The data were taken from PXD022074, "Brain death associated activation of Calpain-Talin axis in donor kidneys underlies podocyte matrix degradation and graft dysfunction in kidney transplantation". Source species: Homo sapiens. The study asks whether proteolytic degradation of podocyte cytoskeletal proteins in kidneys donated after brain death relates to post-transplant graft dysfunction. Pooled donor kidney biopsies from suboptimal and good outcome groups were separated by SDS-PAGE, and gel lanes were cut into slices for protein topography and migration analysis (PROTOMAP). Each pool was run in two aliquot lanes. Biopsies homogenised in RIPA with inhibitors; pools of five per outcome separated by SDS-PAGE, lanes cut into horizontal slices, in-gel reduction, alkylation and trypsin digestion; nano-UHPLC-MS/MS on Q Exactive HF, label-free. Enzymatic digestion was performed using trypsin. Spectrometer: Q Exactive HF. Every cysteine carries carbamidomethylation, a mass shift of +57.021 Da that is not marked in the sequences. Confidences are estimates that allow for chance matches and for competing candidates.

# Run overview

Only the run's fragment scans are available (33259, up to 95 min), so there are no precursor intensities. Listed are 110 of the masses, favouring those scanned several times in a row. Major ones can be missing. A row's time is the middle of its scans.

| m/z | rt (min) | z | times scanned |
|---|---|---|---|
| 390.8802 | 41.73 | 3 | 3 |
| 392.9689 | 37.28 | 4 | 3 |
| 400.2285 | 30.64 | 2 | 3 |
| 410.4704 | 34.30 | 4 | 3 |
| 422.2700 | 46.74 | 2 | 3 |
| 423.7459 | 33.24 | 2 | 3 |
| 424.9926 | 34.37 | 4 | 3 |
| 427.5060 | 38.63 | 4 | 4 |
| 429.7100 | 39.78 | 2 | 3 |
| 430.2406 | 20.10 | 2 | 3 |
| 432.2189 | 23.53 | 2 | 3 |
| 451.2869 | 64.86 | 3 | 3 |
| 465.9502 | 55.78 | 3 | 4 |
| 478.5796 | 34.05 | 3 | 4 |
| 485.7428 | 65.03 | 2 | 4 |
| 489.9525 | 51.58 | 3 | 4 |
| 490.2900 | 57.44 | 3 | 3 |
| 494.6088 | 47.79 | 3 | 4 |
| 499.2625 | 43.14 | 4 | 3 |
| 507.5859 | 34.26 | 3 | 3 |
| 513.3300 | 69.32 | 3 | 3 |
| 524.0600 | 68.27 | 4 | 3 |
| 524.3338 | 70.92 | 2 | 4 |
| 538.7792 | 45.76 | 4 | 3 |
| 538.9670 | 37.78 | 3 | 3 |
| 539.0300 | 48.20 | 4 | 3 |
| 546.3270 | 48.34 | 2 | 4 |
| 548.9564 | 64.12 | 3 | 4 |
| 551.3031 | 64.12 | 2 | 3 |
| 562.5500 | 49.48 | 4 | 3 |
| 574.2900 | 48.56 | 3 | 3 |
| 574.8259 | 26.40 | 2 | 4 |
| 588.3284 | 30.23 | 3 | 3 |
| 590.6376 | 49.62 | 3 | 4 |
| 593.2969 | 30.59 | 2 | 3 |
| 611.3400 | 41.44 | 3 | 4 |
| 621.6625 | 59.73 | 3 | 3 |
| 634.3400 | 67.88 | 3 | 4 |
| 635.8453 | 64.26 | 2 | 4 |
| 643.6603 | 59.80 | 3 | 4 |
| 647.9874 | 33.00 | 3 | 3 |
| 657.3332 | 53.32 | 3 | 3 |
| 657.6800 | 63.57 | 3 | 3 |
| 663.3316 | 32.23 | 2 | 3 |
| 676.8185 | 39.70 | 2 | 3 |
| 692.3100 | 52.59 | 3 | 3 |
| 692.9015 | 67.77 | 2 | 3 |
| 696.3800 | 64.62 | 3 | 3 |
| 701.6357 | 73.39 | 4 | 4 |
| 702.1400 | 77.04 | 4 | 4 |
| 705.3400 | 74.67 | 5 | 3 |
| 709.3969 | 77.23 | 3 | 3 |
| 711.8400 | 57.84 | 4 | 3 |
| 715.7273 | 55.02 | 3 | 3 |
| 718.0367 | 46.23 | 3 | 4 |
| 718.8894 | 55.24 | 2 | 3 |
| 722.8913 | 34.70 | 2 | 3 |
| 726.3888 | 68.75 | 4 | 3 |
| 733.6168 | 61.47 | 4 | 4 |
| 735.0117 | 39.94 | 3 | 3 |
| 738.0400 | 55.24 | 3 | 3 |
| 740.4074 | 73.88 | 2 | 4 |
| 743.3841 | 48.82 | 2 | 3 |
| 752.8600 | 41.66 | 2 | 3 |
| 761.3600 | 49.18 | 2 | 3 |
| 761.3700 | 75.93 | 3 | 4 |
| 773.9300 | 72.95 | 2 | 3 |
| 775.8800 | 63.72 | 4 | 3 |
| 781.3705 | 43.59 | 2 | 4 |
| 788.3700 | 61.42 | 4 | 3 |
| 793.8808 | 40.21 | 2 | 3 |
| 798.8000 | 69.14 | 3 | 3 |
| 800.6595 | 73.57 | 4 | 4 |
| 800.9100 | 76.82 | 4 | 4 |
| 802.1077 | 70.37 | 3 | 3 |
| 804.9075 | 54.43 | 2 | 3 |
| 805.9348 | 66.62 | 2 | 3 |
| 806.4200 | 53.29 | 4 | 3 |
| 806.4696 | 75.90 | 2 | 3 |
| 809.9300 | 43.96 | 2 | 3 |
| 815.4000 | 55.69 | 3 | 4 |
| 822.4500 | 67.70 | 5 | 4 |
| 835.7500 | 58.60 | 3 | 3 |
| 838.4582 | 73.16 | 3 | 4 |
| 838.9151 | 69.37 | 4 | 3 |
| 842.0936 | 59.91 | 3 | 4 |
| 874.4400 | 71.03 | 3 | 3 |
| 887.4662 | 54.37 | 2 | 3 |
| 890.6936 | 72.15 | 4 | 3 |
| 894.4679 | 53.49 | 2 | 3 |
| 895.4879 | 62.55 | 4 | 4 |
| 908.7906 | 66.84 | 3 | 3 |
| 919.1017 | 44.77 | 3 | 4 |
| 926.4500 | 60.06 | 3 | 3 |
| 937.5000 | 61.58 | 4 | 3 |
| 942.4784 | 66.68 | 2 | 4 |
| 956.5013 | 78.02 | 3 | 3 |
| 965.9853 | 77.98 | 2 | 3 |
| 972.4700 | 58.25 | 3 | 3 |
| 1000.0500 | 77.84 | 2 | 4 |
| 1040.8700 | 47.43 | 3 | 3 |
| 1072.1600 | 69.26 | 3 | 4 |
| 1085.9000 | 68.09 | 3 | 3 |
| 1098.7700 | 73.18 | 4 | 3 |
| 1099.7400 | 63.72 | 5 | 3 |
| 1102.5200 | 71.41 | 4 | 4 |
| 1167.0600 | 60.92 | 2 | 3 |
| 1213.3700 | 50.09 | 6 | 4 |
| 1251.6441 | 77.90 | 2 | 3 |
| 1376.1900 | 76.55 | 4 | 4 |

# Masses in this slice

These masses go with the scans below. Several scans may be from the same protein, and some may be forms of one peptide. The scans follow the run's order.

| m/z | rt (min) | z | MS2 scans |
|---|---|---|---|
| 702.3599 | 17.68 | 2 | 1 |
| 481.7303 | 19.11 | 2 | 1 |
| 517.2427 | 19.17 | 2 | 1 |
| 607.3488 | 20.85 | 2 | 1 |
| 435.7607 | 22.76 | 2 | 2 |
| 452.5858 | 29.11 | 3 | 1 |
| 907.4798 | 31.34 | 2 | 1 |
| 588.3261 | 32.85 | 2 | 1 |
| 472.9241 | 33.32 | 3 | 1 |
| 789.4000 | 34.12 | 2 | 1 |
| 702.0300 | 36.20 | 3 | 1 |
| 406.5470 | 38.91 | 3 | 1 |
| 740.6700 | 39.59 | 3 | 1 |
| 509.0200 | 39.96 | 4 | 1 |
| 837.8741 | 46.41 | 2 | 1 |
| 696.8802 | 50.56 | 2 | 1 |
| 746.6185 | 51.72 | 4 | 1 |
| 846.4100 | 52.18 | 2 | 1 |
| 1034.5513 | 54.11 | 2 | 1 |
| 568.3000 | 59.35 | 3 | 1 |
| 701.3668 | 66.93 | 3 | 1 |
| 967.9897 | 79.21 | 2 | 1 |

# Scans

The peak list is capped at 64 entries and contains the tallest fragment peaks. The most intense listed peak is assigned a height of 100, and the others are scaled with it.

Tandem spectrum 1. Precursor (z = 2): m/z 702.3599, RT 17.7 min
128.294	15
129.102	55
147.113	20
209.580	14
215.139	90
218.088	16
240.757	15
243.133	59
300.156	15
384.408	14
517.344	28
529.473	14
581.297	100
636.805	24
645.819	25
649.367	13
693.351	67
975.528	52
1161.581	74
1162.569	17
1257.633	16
Rank 1: LEGENTQDKNKK 99%
Protein: Staphylococcal nuclease domain-containing protein 1 (SND1, Q7KZF4)
Peak annotations:
- 581.297: y10^2
- 215.139: a2
- 1161.581: y10
- 693.351: precursor-H2O^2
- 243.133: b2
- 129.102: y1-H2O
- 975.528: y8
- 517.344: y4
- 645.819: y11^2
- 636.805: y11-H2O^2
- 147.113: y1
- 300.156: b3

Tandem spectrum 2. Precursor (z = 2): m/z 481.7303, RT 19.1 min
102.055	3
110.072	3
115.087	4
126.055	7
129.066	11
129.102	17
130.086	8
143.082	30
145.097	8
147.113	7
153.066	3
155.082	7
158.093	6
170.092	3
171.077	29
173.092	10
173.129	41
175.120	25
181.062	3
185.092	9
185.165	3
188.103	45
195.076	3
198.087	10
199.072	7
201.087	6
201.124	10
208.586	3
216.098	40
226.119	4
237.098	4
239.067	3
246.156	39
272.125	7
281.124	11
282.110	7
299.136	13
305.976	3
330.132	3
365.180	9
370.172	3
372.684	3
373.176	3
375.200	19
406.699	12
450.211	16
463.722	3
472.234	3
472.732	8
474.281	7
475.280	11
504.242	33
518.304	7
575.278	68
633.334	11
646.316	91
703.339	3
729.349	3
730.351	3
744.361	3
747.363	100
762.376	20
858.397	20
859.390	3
Rank 1: NTTAAEEAR 99%
Protein: Importin-5 (IPO5, O00410)
Peak annotations:
- 747.363: y7
- 646.316: y6
- 575.278: y5
- 188.103: a2
- 216.098: b2
- 246.156: y2
- 504.242: y4
- 143.082: internal-AA
- 175.120: y1
- 375.200: y3
- 299.136: b3-H2O
- 173.092: internal-TA
- 198.087: b2-H2O
- 365.180: y7-H2O^2
- 145.097: internal-TA-CO
- 272.125: internal-AAE
- 155.082: internal-TA-H2O
- 199.072: b2-NH3
- 158.093: y1-NH3
- 201.087: internal-AE
- 115.087: internal-AA-CO
- 370.172: b4-H2O
- 102.055: immonium E
- 729.349: y7-H2O
- 330.132: internal-AEE

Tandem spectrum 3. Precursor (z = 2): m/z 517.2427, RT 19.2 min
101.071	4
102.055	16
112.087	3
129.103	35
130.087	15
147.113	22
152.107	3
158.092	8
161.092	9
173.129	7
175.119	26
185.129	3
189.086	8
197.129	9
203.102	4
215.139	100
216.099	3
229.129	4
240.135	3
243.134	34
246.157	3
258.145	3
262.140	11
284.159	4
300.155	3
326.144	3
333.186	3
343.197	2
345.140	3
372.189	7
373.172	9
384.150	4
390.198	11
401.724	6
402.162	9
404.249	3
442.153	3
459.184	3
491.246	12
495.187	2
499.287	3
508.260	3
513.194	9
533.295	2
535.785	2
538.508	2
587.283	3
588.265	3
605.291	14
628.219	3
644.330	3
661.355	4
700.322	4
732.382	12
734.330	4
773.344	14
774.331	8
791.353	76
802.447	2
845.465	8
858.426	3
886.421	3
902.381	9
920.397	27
Against scan 1, the neutral mass is about 370.23 Da lighter. Recurring here: scan 1's b2, b3 and y1. Moved by the same mass: scan 1's y8 to 605.291 (y5 here), y10 to 791.353 (y7 here).
Rank 1: LEGENTQDK 99%
Protein: Staphylococcal nuclease domain-containing protein 1 (SND1, Q7KZF4)
Peak annotations:
- 215.139: a2
- 791.353: y7
- 129.103: y1-H2O
- 243.134: b2
- 920.397: y8
- 147.113: y1
- 102.055: immonium E
- 130.087: y1-NH3
- 773.344: y7-H2O
- 605.291: y5
- 491.246: y4
- 262.140: y2
- 390.198: y3
- 902.381: y8-H2O
- 402.162: internal-GENT
- 373.172: y3-NH3
- 774.331: y7-NH3
- 372.189: y3-H2O
- 734.330: y6
- 101.071: immonium Q
- 216.099: internal-NT
- 588.265: y5-NH3
- 459.184: internal-NTQD
- 300.155: b3
- 587.283: y5-H2O
- 345.140: internal-ENT

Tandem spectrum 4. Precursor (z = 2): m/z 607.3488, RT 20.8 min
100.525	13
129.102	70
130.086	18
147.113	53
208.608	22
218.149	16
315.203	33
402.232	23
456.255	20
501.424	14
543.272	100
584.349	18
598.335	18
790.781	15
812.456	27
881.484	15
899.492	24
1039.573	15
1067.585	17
Rank 1: ARVEKVESPAK 99%
Protein: Staphylococcal nuclease domain-containing protein 1 (SND1, Q7KZF4)
Peak annotations:
- 129.102: y1-H2O
- 147.113: y1
- 315.203: y3
- 812.456: b7
- 899.492: b8
- 402.232: y4
- 456.255: b4
- 584.349: b5
- 130.086: y1-NH3
- 1067.585: b10
- 218.149: y2
- 881.484: b8-H2O

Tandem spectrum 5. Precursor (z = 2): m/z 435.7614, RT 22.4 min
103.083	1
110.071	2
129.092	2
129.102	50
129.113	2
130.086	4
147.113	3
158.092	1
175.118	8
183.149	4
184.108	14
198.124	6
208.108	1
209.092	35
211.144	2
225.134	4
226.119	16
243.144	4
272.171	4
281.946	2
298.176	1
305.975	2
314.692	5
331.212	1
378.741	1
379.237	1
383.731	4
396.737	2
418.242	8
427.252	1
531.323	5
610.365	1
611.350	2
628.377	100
Rank 1: NKPLSVGR 99%
Protein: Integrin beta-6 (ITGB6, P18564)
Peak annotations:
- 628.377: y6
- 226.119: b2-NH3
- 418.242: y4
- 175.118: y1
- 531.323: y5
- 314.692: y6^2
- 243.144: b2
- 225.134: b2-H2O
- 183.149: internal-PL-CO
- 611.350: y6-NH3
- 129.113: immonium R
- 211.144: internal-PL
- 610.365: y6-H2O
- 378.741: y7^2
- 158.092: y1-NH3
- 427.252: precursor-NH3^2
- 331.212: y3
- 298.176: internal-PLS

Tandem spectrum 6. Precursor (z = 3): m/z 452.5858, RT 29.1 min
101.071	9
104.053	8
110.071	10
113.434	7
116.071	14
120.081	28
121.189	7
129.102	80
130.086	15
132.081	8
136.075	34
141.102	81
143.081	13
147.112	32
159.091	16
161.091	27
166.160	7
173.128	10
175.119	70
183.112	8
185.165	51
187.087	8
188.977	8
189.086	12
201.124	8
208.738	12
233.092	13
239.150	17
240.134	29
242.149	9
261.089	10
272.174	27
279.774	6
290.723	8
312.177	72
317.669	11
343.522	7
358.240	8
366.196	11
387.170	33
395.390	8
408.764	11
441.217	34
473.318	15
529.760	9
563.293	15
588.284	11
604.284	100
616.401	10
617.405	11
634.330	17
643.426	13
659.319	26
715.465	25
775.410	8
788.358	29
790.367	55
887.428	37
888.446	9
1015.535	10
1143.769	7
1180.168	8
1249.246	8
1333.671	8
Rank 1: VIQKVEAFEHR 99%
Protein: Exosome RNA helicase MTR4 (MTREX, P42285)
Peak annotations:
- 312.177: y2
- 175.119: y1
- 185.165: a2
- 887.428: y7
- 441.217: y3
- 788.358: y6
- 120.081: immonium F
- 659.319: y5
- 563.293: y9-H2O^2
- 588.284: y4
- 110.071: immonium H
- 1015.535: y8
- 101.071: immonium Q

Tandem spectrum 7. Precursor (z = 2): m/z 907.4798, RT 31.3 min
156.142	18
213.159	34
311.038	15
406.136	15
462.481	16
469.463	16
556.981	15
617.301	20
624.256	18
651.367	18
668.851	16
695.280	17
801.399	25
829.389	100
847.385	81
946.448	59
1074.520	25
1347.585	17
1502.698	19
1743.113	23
Rank 1: VLVNDAQKVTEGQQER 90%
Protein: Transcription intermediary factor 1-beta (TRIM28, Q13263)
Peak annotations:
- 829.389: y7-H2O
- 847.385: y7
- 946.448: y8
- 213.159: b2
- 801.399: y14^2
- 617.301: y5
- 1502.698: y13

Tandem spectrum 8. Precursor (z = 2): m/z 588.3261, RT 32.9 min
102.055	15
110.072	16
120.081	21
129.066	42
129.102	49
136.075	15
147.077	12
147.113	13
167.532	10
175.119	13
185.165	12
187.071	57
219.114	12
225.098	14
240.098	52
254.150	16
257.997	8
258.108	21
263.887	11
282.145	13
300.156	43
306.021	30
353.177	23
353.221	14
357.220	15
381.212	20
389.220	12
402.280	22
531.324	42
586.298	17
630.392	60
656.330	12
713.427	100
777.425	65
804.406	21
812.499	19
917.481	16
Rank 1: EGLVM(ox)VEVRK 99%
Protein: Staphylococcal nuclease domain-containing protein 1 (SND1, Q7KZF4)
Peak annotations:
- 713.427: y6-CH4SO
- 777.425: y6
- 630.392: y5
- 187.071: b2
- 129.102: y1-H2O
- 300.156: b3
- 531.324: y4
- 402.280: y3
- 381.212: b4-H2O
- 812.499: y7-CH4SO
- 102.055: a1
- 357.220: y6-CH4SO^2
- 147.113: y1
- 282.145: b3-H2O
- 389.220: y6^2

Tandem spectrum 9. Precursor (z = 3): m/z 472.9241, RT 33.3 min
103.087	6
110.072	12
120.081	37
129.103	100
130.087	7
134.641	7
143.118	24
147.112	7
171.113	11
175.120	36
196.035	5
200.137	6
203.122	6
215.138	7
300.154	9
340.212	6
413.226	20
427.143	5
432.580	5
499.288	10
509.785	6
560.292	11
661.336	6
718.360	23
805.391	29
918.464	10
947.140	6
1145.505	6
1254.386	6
Rank 1: AKGLEISGTFTHR 99%
Protein: AP-2 complex subunit beta (AP2B1, P63010)
Peak annotations:
- 120.081: b3-H2O^2
- 175.120: y1
- 805.391: y7
- 143.118: internal-GL-CO
- 718.360: y6
- 413.226: y3
- 110.072: immonium H
- 560.292: y4
- 171.113: internal-GL
- 918.464: y8
- 499.288: b5
- 300.154: internal-GLE
- 661.336: y5
- 200.137: b2

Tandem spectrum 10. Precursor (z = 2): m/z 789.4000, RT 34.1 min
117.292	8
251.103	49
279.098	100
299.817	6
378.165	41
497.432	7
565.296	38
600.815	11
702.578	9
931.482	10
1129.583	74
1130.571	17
Rank 1: DYVAPTANLDQKDK 90%
Protein: Staphylococcal nuclease domain-containing protein 1 (SND1, Q7KZF4)
Peak annotations:
- 279.098: b2
- 1129.583: y10
- 251.103: a2
- 378.165: b3
- 565.296: y10^2
- 600.815: y11^2
- 931.482: y8

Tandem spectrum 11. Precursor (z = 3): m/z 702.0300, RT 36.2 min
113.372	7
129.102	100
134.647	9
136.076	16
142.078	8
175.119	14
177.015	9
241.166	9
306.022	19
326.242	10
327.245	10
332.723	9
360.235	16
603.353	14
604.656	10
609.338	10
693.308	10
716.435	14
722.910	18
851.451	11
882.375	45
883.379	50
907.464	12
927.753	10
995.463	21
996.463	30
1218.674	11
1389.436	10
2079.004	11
Rank 1: DGTQQEGAVASTELLKDGKR with an M+1 precursor 90%
Protein: Kin of IRRE-like protein 1 (KIRREL1, Q96J84)
Peak annotations:
- 722.910: y14^2
- 360.235: y3
- 603.353: y5
- 175.119: y1
- 716.435: y6
- 851.451: y16^2
- 609.338: y11^2

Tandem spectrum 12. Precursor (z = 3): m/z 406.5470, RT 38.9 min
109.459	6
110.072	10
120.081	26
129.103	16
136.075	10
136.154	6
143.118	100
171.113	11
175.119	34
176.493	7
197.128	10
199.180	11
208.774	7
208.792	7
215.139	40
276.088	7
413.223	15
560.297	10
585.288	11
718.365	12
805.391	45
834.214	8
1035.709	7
Against scan 9, this peptide measures about 199.13 Da lighter. Shared peaks include scan 9's y1, y3, y4, y6 and y7.
Rank 1: GLEISGTFTHR 99%
Protein: AP-2 complex subunit beta (AP2B1, P63010)
Peak annotations:
- 143.118: a2
- 805.391: y7
- 175.119: y1
- 120.081: immonium F
- 413.223: y3
- 718.365: y6
- 171.113: b2
- 110.072: immonium H
- 560.297: y4

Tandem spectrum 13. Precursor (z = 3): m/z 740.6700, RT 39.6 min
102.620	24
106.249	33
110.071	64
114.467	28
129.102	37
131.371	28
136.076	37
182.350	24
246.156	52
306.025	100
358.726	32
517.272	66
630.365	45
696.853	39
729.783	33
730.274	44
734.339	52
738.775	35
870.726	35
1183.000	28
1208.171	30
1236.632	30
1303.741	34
Rank 1: QDDDQRSSHYDELLAAEAR with an M+1 precursor 60%
Protein: Staphylococcal nuclease domain-containing protein 1 (SND1, Q7KZF4), if the peptide is right
Peak annotations:
- 517.272: y5
- 110.071: immonium H
- 734.339: precursor-H2O^3
- 246.156: y2
- 630.365: y6
- 730.274: b12-NH3^2
- 136.076: immonium Y
- 738.775: b12^2
- 729.783: b12-H2O^2

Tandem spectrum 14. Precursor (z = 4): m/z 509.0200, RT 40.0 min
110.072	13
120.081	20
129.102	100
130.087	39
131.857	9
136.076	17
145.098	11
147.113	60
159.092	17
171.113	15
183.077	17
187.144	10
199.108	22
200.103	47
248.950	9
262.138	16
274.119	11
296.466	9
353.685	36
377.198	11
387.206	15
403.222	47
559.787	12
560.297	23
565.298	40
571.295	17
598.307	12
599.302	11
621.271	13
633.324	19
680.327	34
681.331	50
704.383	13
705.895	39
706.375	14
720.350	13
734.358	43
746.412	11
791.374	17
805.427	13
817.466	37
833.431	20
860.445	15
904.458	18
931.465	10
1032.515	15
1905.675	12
Compared with scan 10, this peptide measures about 455.27 Da heavier. The peaks in common include that scan's y10^2. Moved by the same mass: that scan's b2 to 734.358 (b5 here), b3 to 833.431 (b6 here).
Rank 1: IWRDYVAPTANLDQKDK 90%
Protein: Staphylococcal nuclease domain-containing protein 1 (SND1, Q7KZF4)
Peak annotations:
- 129.102: y1-H2O
- 147.113: y1
- 734.358: b5
- 565.298: y10^2
- 130.087: y1-NH3
- 833.431: b6
- 633.324: y5
- 904.458: b7
- 571.295: b4
- 136.076: immonium Y
- 159.092: immonium W
- 262.138: y2
- 860.445: y7
- 1032.515: y9
- 377.198: y10^3
- 746.412: y6

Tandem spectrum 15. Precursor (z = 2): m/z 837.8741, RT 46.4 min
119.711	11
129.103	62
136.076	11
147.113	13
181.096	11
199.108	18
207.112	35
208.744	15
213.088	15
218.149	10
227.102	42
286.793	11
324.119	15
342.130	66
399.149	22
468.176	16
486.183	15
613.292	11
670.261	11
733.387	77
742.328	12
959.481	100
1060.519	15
Rank 1: (+26)-EADGSETPEPFAAEAK 90%
Protein: Staphylococcal nuclease domain-containing protein 1 (SND1, Q7KZF4)
Peak annotations:
- 959.481: y9
- 733.387: y7
- 342.130: b3
- 129.103: y1-H2O
- 227.102: b2
- 399.149: b4
- 199.108: a2
- 468.176: b5-H2O
- 486.183: b5
- 324.119: b3-H2O
- 1060.519: y10
- 147.113: y1
- 218.149: y2

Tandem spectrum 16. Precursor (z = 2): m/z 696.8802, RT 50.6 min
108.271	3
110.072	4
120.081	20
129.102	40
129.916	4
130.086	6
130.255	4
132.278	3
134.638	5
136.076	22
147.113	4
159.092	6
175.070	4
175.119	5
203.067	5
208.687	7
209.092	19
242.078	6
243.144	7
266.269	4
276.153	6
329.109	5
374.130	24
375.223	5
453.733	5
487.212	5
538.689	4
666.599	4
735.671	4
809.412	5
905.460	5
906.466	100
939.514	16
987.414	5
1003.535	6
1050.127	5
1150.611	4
Rank 1: NKFSELWIVEK 99%
Protein: Antiviral innate immune response receptor RIG-I (RIGI, O95786)
Peak annotations:
- 129.102: y1-H2O
- 120.081: immonium F
- 243.144: b2
- 1003.535: y8
- 130.086: y1-NH3
- 159.092: immonium W
- 276.153: y2
- 375.223: y3
- 905.460: b7
- 1150.611: y9
- 147.113: y1

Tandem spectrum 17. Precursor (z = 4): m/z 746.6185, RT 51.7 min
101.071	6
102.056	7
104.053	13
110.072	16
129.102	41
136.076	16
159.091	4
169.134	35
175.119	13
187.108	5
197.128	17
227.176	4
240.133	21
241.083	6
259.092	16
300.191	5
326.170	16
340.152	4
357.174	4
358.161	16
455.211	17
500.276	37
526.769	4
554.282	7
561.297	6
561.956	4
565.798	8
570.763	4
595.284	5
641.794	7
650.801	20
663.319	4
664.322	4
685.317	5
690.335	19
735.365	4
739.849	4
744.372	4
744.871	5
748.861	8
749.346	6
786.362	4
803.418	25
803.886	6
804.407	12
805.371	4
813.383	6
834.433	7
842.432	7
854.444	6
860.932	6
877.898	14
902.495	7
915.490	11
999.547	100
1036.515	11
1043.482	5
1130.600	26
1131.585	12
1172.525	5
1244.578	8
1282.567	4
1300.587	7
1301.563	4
Rank 1: EKVWAHYEEQPVEEVMPVLEEKER 98%
Protein: Staphylococcal nuclease domain-containing protein 1 (SND1, Q7KZF4)
Peak annotations:
- 999.547: y8
- 500.276: y8^2
- 169.134: internal-PV-CO
- 1130.600: y9
- 803.418: y6
- 240.133: b2-H2O
- 650.801: b10^2
- 690.335: y5
- 455.211: internal-PVEE
- 197.128: internal-PV
- 358.161: internal-VEE
- 110.072: immonium H
- 259.092: internal-EE
- 326.170: internal-PVE
- 136.076: immonium Y
- 877.898: b14^2
- 175.119: y1
- 104.053: immonium M
- 748.861: b12^2
- 565.798: y9^2
- 102.056: a1
- 842.432: y14^2
- 902.495: y7
- 1300.587: b10
- 641.794: b10-H2O^2
- 554.282: internal-PVEEV
- 561.297: y4
- 813.383: b13^2
- 241.083: internal-EE-H2O
- 101.071: immonium Q
- 1043.482: b8
- 1172.525: b9
- 744.871: y12^2 iso1
- 685.317: internal-PVEEVM
- 744.372: y12^2
- 340.152: internal-VEE-H2O
- 739.849: b12-H2O^2
- 561.956: y14^3
- 735.365: y12-H2O^2
- 1282.567: b10-H2O
- 159.091: immonium W

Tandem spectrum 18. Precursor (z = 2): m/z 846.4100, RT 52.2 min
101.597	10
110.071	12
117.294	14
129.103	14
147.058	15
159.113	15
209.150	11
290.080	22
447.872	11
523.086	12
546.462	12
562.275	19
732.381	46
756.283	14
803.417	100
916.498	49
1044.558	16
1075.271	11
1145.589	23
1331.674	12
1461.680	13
Rank 1: KYCLHGEAGKEAAEK with an M+1 precursor 55%
Protein: Sister chromatid cohesion protein PDS5 homolog A (PDS5A, Q29RF7), if the peptide is right
Peak annotations:
- 803.417: y8
- 732.381: y7
- 129.103: y1-H2O
- 110.071: immonium H

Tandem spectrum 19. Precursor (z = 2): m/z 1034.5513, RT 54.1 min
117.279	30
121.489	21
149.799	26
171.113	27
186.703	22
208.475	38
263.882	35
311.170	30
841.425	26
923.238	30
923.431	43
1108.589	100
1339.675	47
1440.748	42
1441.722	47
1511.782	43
Rank 1: AVLSSVATGSSPGITLTTYSR 90%
Protein: Multidrug and toxin extrusion protein 2 (SLC47A2, Q86VL8)
Peak annotations:
- 1108.589: y10
- 1339.675: y13
- 1511.782: y15
- 1440.748: y14
- 171.113: b2
- 841.425: y7

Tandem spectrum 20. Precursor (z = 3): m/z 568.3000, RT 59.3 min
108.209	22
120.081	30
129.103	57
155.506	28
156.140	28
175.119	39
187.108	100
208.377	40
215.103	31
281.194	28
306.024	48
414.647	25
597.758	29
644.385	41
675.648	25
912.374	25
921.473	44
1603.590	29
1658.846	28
Rank 1: no peptide assigned

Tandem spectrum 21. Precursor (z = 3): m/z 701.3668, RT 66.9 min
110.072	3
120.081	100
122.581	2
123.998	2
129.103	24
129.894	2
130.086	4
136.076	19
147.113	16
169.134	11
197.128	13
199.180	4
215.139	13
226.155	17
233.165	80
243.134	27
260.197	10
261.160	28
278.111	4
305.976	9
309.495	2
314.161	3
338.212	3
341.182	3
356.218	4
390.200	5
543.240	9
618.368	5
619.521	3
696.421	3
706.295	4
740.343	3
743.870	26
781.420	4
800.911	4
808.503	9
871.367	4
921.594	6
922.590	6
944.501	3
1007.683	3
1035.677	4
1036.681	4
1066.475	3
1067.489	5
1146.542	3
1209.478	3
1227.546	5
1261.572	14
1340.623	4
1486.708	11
Rank 1: FLELLPKDSDYYNMLLK 99%
Protein: AP-2 complex subunit beta (AP2B1, P63010)
Peak annotations:
- 120.081: immonium F
- 233.165: a2
- 261.160: b2
- 243.134: internal-LE
- 743.870: y12^2
- 129.103: y1-H2O
- 136.076: immonium Y
- 226.155: internal-PK
- 147.113: y1
- 1261.572: y10
- 215.139: internal-LE-CO
- 1486.708: y12
- 260.197: y2
- 543.240: internal-PKDSD
- 618.368: y5
- 390.200: b3
- 781.420: y6
- 356.218: internal-LEL
- 130.086: y1-NH3
- 278.111: internal-YN
- 944.501: y7
- 1146.542: y9
- 341.182: internal-PKD

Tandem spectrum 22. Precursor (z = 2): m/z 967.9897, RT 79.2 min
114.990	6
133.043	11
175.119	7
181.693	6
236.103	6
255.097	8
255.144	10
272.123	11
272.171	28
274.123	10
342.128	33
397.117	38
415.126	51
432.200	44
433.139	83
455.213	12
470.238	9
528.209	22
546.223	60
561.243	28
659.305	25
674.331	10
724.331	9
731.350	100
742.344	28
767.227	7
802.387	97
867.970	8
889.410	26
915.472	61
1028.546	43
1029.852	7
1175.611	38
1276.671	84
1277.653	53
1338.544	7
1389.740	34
Rank 1: (ac)-ETCLITFLLAGIECPR 90%
Protein: Staphylococcal nuclease domain-containing protein 1 (SND1, Q7KZF4)
Peak annotations:
- 731.350: y6
- 802.387: y7
- 1276.671: y11
- 433.139: b3
- 915.472: y8
- 546.223: b4
- 415.126: b3-H2O
- 432.200: y3
- 1028.546: y9
- 1175.611: y10
- 1389.740: y12
- 742.344: b6-H2O
- 561.243: y4
- 272.171: y2
- 889.410: b7-H2O
- 659.305: b5
- 528.209: b4-H2O
- 133.043: immonium C(cam)
- 674.331: y5
- 274.123: internal-CL
- 255.144: y2-NH3
- 255.097: b2-H2O
- 175.119: y1

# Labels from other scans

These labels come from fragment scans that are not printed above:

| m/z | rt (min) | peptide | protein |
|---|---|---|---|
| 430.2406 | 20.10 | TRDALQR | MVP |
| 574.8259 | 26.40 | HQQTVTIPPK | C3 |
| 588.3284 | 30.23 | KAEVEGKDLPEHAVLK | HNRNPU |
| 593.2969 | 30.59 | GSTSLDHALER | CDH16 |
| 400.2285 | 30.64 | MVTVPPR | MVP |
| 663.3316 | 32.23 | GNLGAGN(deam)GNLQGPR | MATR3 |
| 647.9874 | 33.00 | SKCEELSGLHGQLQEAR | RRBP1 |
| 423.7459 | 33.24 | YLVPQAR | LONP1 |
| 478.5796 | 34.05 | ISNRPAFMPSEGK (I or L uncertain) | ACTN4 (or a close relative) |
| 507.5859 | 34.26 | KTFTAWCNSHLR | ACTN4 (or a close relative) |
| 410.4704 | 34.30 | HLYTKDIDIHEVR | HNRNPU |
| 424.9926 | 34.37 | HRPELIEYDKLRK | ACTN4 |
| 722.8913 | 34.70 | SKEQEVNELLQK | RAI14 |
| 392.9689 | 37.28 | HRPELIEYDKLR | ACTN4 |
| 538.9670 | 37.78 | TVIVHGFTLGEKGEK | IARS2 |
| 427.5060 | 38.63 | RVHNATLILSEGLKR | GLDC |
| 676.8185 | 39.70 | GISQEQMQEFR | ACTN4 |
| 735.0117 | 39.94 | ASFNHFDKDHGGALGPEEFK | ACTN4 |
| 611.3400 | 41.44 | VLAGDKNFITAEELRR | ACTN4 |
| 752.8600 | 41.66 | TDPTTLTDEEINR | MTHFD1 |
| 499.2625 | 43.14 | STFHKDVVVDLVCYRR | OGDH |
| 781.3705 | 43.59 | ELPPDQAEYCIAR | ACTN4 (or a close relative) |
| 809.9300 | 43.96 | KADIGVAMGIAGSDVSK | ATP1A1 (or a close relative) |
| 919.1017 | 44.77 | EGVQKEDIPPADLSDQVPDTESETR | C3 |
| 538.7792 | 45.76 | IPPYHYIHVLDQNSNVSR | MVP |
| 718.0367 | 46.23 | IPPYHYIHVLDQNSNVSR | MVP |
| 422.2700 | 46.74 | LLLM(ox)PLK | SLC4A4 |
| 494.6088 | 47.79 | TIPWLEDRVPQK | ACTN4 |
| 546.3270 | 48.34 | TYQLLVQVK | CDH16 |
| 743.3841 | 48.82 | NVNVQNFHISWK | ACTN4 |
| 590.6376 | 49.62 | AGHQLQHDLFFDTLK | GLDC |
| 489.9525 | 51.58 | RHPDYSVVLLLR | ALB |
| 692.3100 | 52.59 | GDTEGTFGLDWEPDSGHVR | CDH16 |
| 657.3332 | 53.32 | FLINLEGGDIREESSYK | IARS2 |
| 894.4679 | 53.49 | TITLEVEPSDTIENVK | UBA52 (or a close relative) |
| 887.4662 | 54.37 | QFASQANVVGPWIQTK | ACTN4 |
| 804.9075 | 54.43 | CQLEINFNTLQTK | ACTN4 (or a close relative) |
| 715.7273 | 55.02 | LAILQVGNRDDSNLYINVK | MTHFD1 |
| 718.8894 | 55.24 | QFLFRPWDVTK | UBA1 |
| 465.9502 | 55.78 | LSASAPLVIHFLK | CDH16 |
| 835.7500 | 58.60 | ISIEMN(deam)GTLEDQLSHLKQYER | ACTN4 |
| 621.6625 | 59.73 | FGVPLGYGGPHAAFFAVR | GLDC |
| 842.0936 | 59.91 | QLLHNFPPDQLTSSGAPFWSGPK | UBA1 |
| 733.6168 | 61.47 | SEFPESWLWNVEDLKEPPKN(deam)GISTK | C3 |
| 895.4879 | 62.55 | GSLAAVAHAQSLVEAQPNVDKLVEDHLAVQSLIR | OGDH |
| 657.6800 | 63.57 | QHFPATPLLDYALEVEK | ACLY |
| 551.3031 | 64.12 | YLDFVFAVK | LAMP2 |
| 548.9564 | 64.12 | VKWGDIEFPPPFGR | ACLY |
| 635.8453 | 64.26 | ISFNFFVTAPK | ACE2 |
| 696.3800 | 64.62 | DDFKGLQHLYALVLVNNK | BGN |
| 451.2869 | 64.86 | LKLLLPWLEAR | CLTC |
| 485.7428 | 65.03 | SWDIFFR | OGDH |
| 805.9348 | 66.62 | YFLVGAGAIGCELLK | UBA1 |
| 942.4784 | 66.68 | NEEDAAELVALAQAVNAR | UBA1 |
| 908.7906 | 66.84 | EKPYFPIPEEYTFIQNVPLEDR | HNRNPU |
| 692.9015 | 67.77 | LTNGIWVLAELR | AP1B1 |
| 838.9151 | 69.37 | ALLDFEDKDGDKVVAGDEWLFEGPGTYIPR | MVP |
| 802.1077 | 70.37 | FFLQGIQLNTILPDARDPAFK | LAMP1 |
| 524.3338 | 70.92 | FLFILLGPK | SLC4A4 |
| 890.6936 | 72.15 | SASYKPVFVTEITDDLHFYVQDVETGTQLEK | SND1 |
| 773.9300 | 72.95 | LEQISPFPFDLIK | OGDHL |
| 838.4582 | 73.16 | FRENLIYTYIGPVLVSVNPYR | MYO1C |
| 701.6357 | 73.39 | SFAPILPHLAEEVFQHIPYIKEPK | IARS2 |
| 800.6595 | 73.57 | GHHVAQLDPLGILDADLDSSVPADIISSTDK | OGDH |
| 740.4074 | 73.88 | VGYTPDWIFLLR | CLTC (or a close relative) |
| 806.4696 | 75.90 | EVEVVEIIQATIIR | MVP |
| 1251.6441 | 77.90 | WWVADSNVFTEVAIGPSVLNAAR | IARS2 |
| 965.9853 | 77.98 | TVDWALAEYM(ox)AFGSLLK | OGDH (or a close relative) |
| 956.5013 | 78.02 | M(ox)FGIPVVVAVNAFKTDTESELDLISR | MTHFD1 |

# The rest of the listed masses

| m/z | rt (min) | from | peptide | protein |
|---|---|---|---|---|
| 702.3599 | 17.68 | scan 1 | LEGENTQDKNKK | SND1 |
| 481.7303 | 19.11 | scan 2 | NTTAAEEAR | IPO5 |
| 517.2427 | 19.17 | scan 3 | LEGENTQDK | SND1 |
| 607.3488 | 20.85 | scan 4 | ARVEKVESPAK | SND1 |
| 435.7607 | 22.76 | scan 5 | NKPLSVGR | ITGB6 |
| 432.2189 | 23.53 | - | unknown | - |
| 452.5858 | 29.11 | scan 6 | VIQKVEAFEHR | MTREX |
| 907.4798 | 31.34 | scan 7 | VLVNDAQKVTEGQQER | TRIM28 |
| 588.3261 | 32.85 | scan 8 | EGLVM(ox)VEVRK | SND1 |
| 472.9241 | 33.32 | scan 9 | AKGLEISGTFTHR | AP2B1 |
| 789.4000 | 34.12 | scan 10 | DYVAPTANLDQKDK | SND1 |
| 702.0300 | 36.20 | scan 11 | DGTQQEGAVASTELLKDGKR with an M+1 precursor | KIRREL1 |
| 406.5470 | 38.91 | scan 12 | GLEISGTFTHR | AP2B1 |
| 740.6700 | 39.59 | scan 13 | QDDDQRSSHYDELLAAEAR with an M+1 precursor (uncertain) | SND1, if the peptide is right |
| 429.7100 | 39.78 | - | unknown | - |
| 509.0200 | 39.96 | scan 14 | IWRDYVAPTANLDQKDK | SND1 |
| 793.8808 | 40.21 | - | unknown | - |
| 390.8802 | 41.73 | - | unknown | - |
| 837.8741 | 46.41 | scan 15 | (+26)-EADGSETPEPFAAEAK | SND1 |
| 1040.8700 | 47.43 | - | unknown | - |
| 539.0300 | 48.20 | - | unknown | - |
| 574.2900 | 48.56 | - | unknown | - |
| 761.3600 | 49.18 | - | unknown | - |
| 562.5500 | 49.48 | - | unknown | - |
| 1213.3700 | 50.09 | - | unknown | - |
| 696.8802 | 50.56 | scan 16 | NKFSELWIVEK | RIGI |
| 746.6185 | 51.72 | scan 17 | EKVWAHYEEQPVEEVMPVLEEKER | SND1 |
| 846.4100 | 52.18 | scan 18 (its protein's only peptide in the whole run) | KYCLHGEAGKEAAEK with an M+1 precursor (uncertain) | PDS5A, if the peptide is right (rests on one peptide) |
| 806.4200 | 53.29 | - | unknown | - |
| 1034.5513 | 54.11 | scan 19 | AVLSSVATGSSPGITLTTYSR | SLC47A2 |
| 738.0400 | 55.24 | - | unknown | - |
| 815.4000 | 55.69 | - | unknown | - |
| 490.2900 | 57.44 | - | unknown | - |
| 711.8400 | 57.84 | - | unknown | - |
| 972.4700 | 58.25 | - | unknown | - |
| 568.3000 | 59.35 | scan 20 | unknown | - |
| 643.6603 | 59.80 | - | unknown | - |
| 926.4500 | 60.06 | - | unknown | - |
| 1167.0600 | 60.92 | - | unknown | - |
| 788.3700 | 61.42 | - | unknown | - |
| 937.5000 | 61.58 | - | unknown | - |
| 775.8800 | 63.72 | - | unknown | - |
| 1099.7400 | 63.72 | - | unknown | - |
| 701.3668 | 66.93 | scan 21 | FLELLPKDSDYYNMLLK | AP2B1 |
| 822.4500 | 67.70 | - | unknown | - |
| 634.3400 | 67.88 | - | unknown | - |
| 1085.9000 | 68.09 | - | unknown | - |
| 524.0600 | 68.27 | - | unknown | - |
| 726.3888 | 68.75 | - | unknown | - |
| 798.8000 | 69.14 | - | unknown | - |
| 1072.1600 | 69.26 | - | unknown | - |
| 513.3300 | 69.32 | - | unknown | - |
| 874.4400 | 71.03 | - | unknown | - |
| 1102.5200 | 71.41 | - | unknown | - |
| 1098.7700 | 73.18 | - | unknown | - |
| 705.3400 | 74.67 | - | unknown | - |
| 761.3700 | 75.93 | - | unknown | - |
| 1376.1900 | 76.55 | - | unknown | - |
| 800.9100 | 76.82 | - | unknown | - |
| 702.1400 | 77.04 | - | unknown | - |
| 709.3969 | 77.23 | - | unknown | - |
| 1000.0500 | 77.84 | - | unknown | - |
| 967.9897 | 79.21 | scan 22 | (ac)-ETCLITFLLAGIECPR | SND1 |

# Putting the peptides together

- Scans 1, 3, 4, 8, 10, 14, 15, 17 and 22: 9 peptides of Staphylococcal nuclease domain-containing protein 1 (SND1, Q7KZF4). These scans cover residues 234-249, 325-341, 378-389, 547-562, 655-678, 748-758 and 858-867 of its 910 residues. Scan 13 may belong here too.
- Scans 9, 12 and 21: 3 peptides of AP-2 complex subunit beta (AP2B1, P63010). These scans cover residues 266-282 and 720-732 of its 937 residues.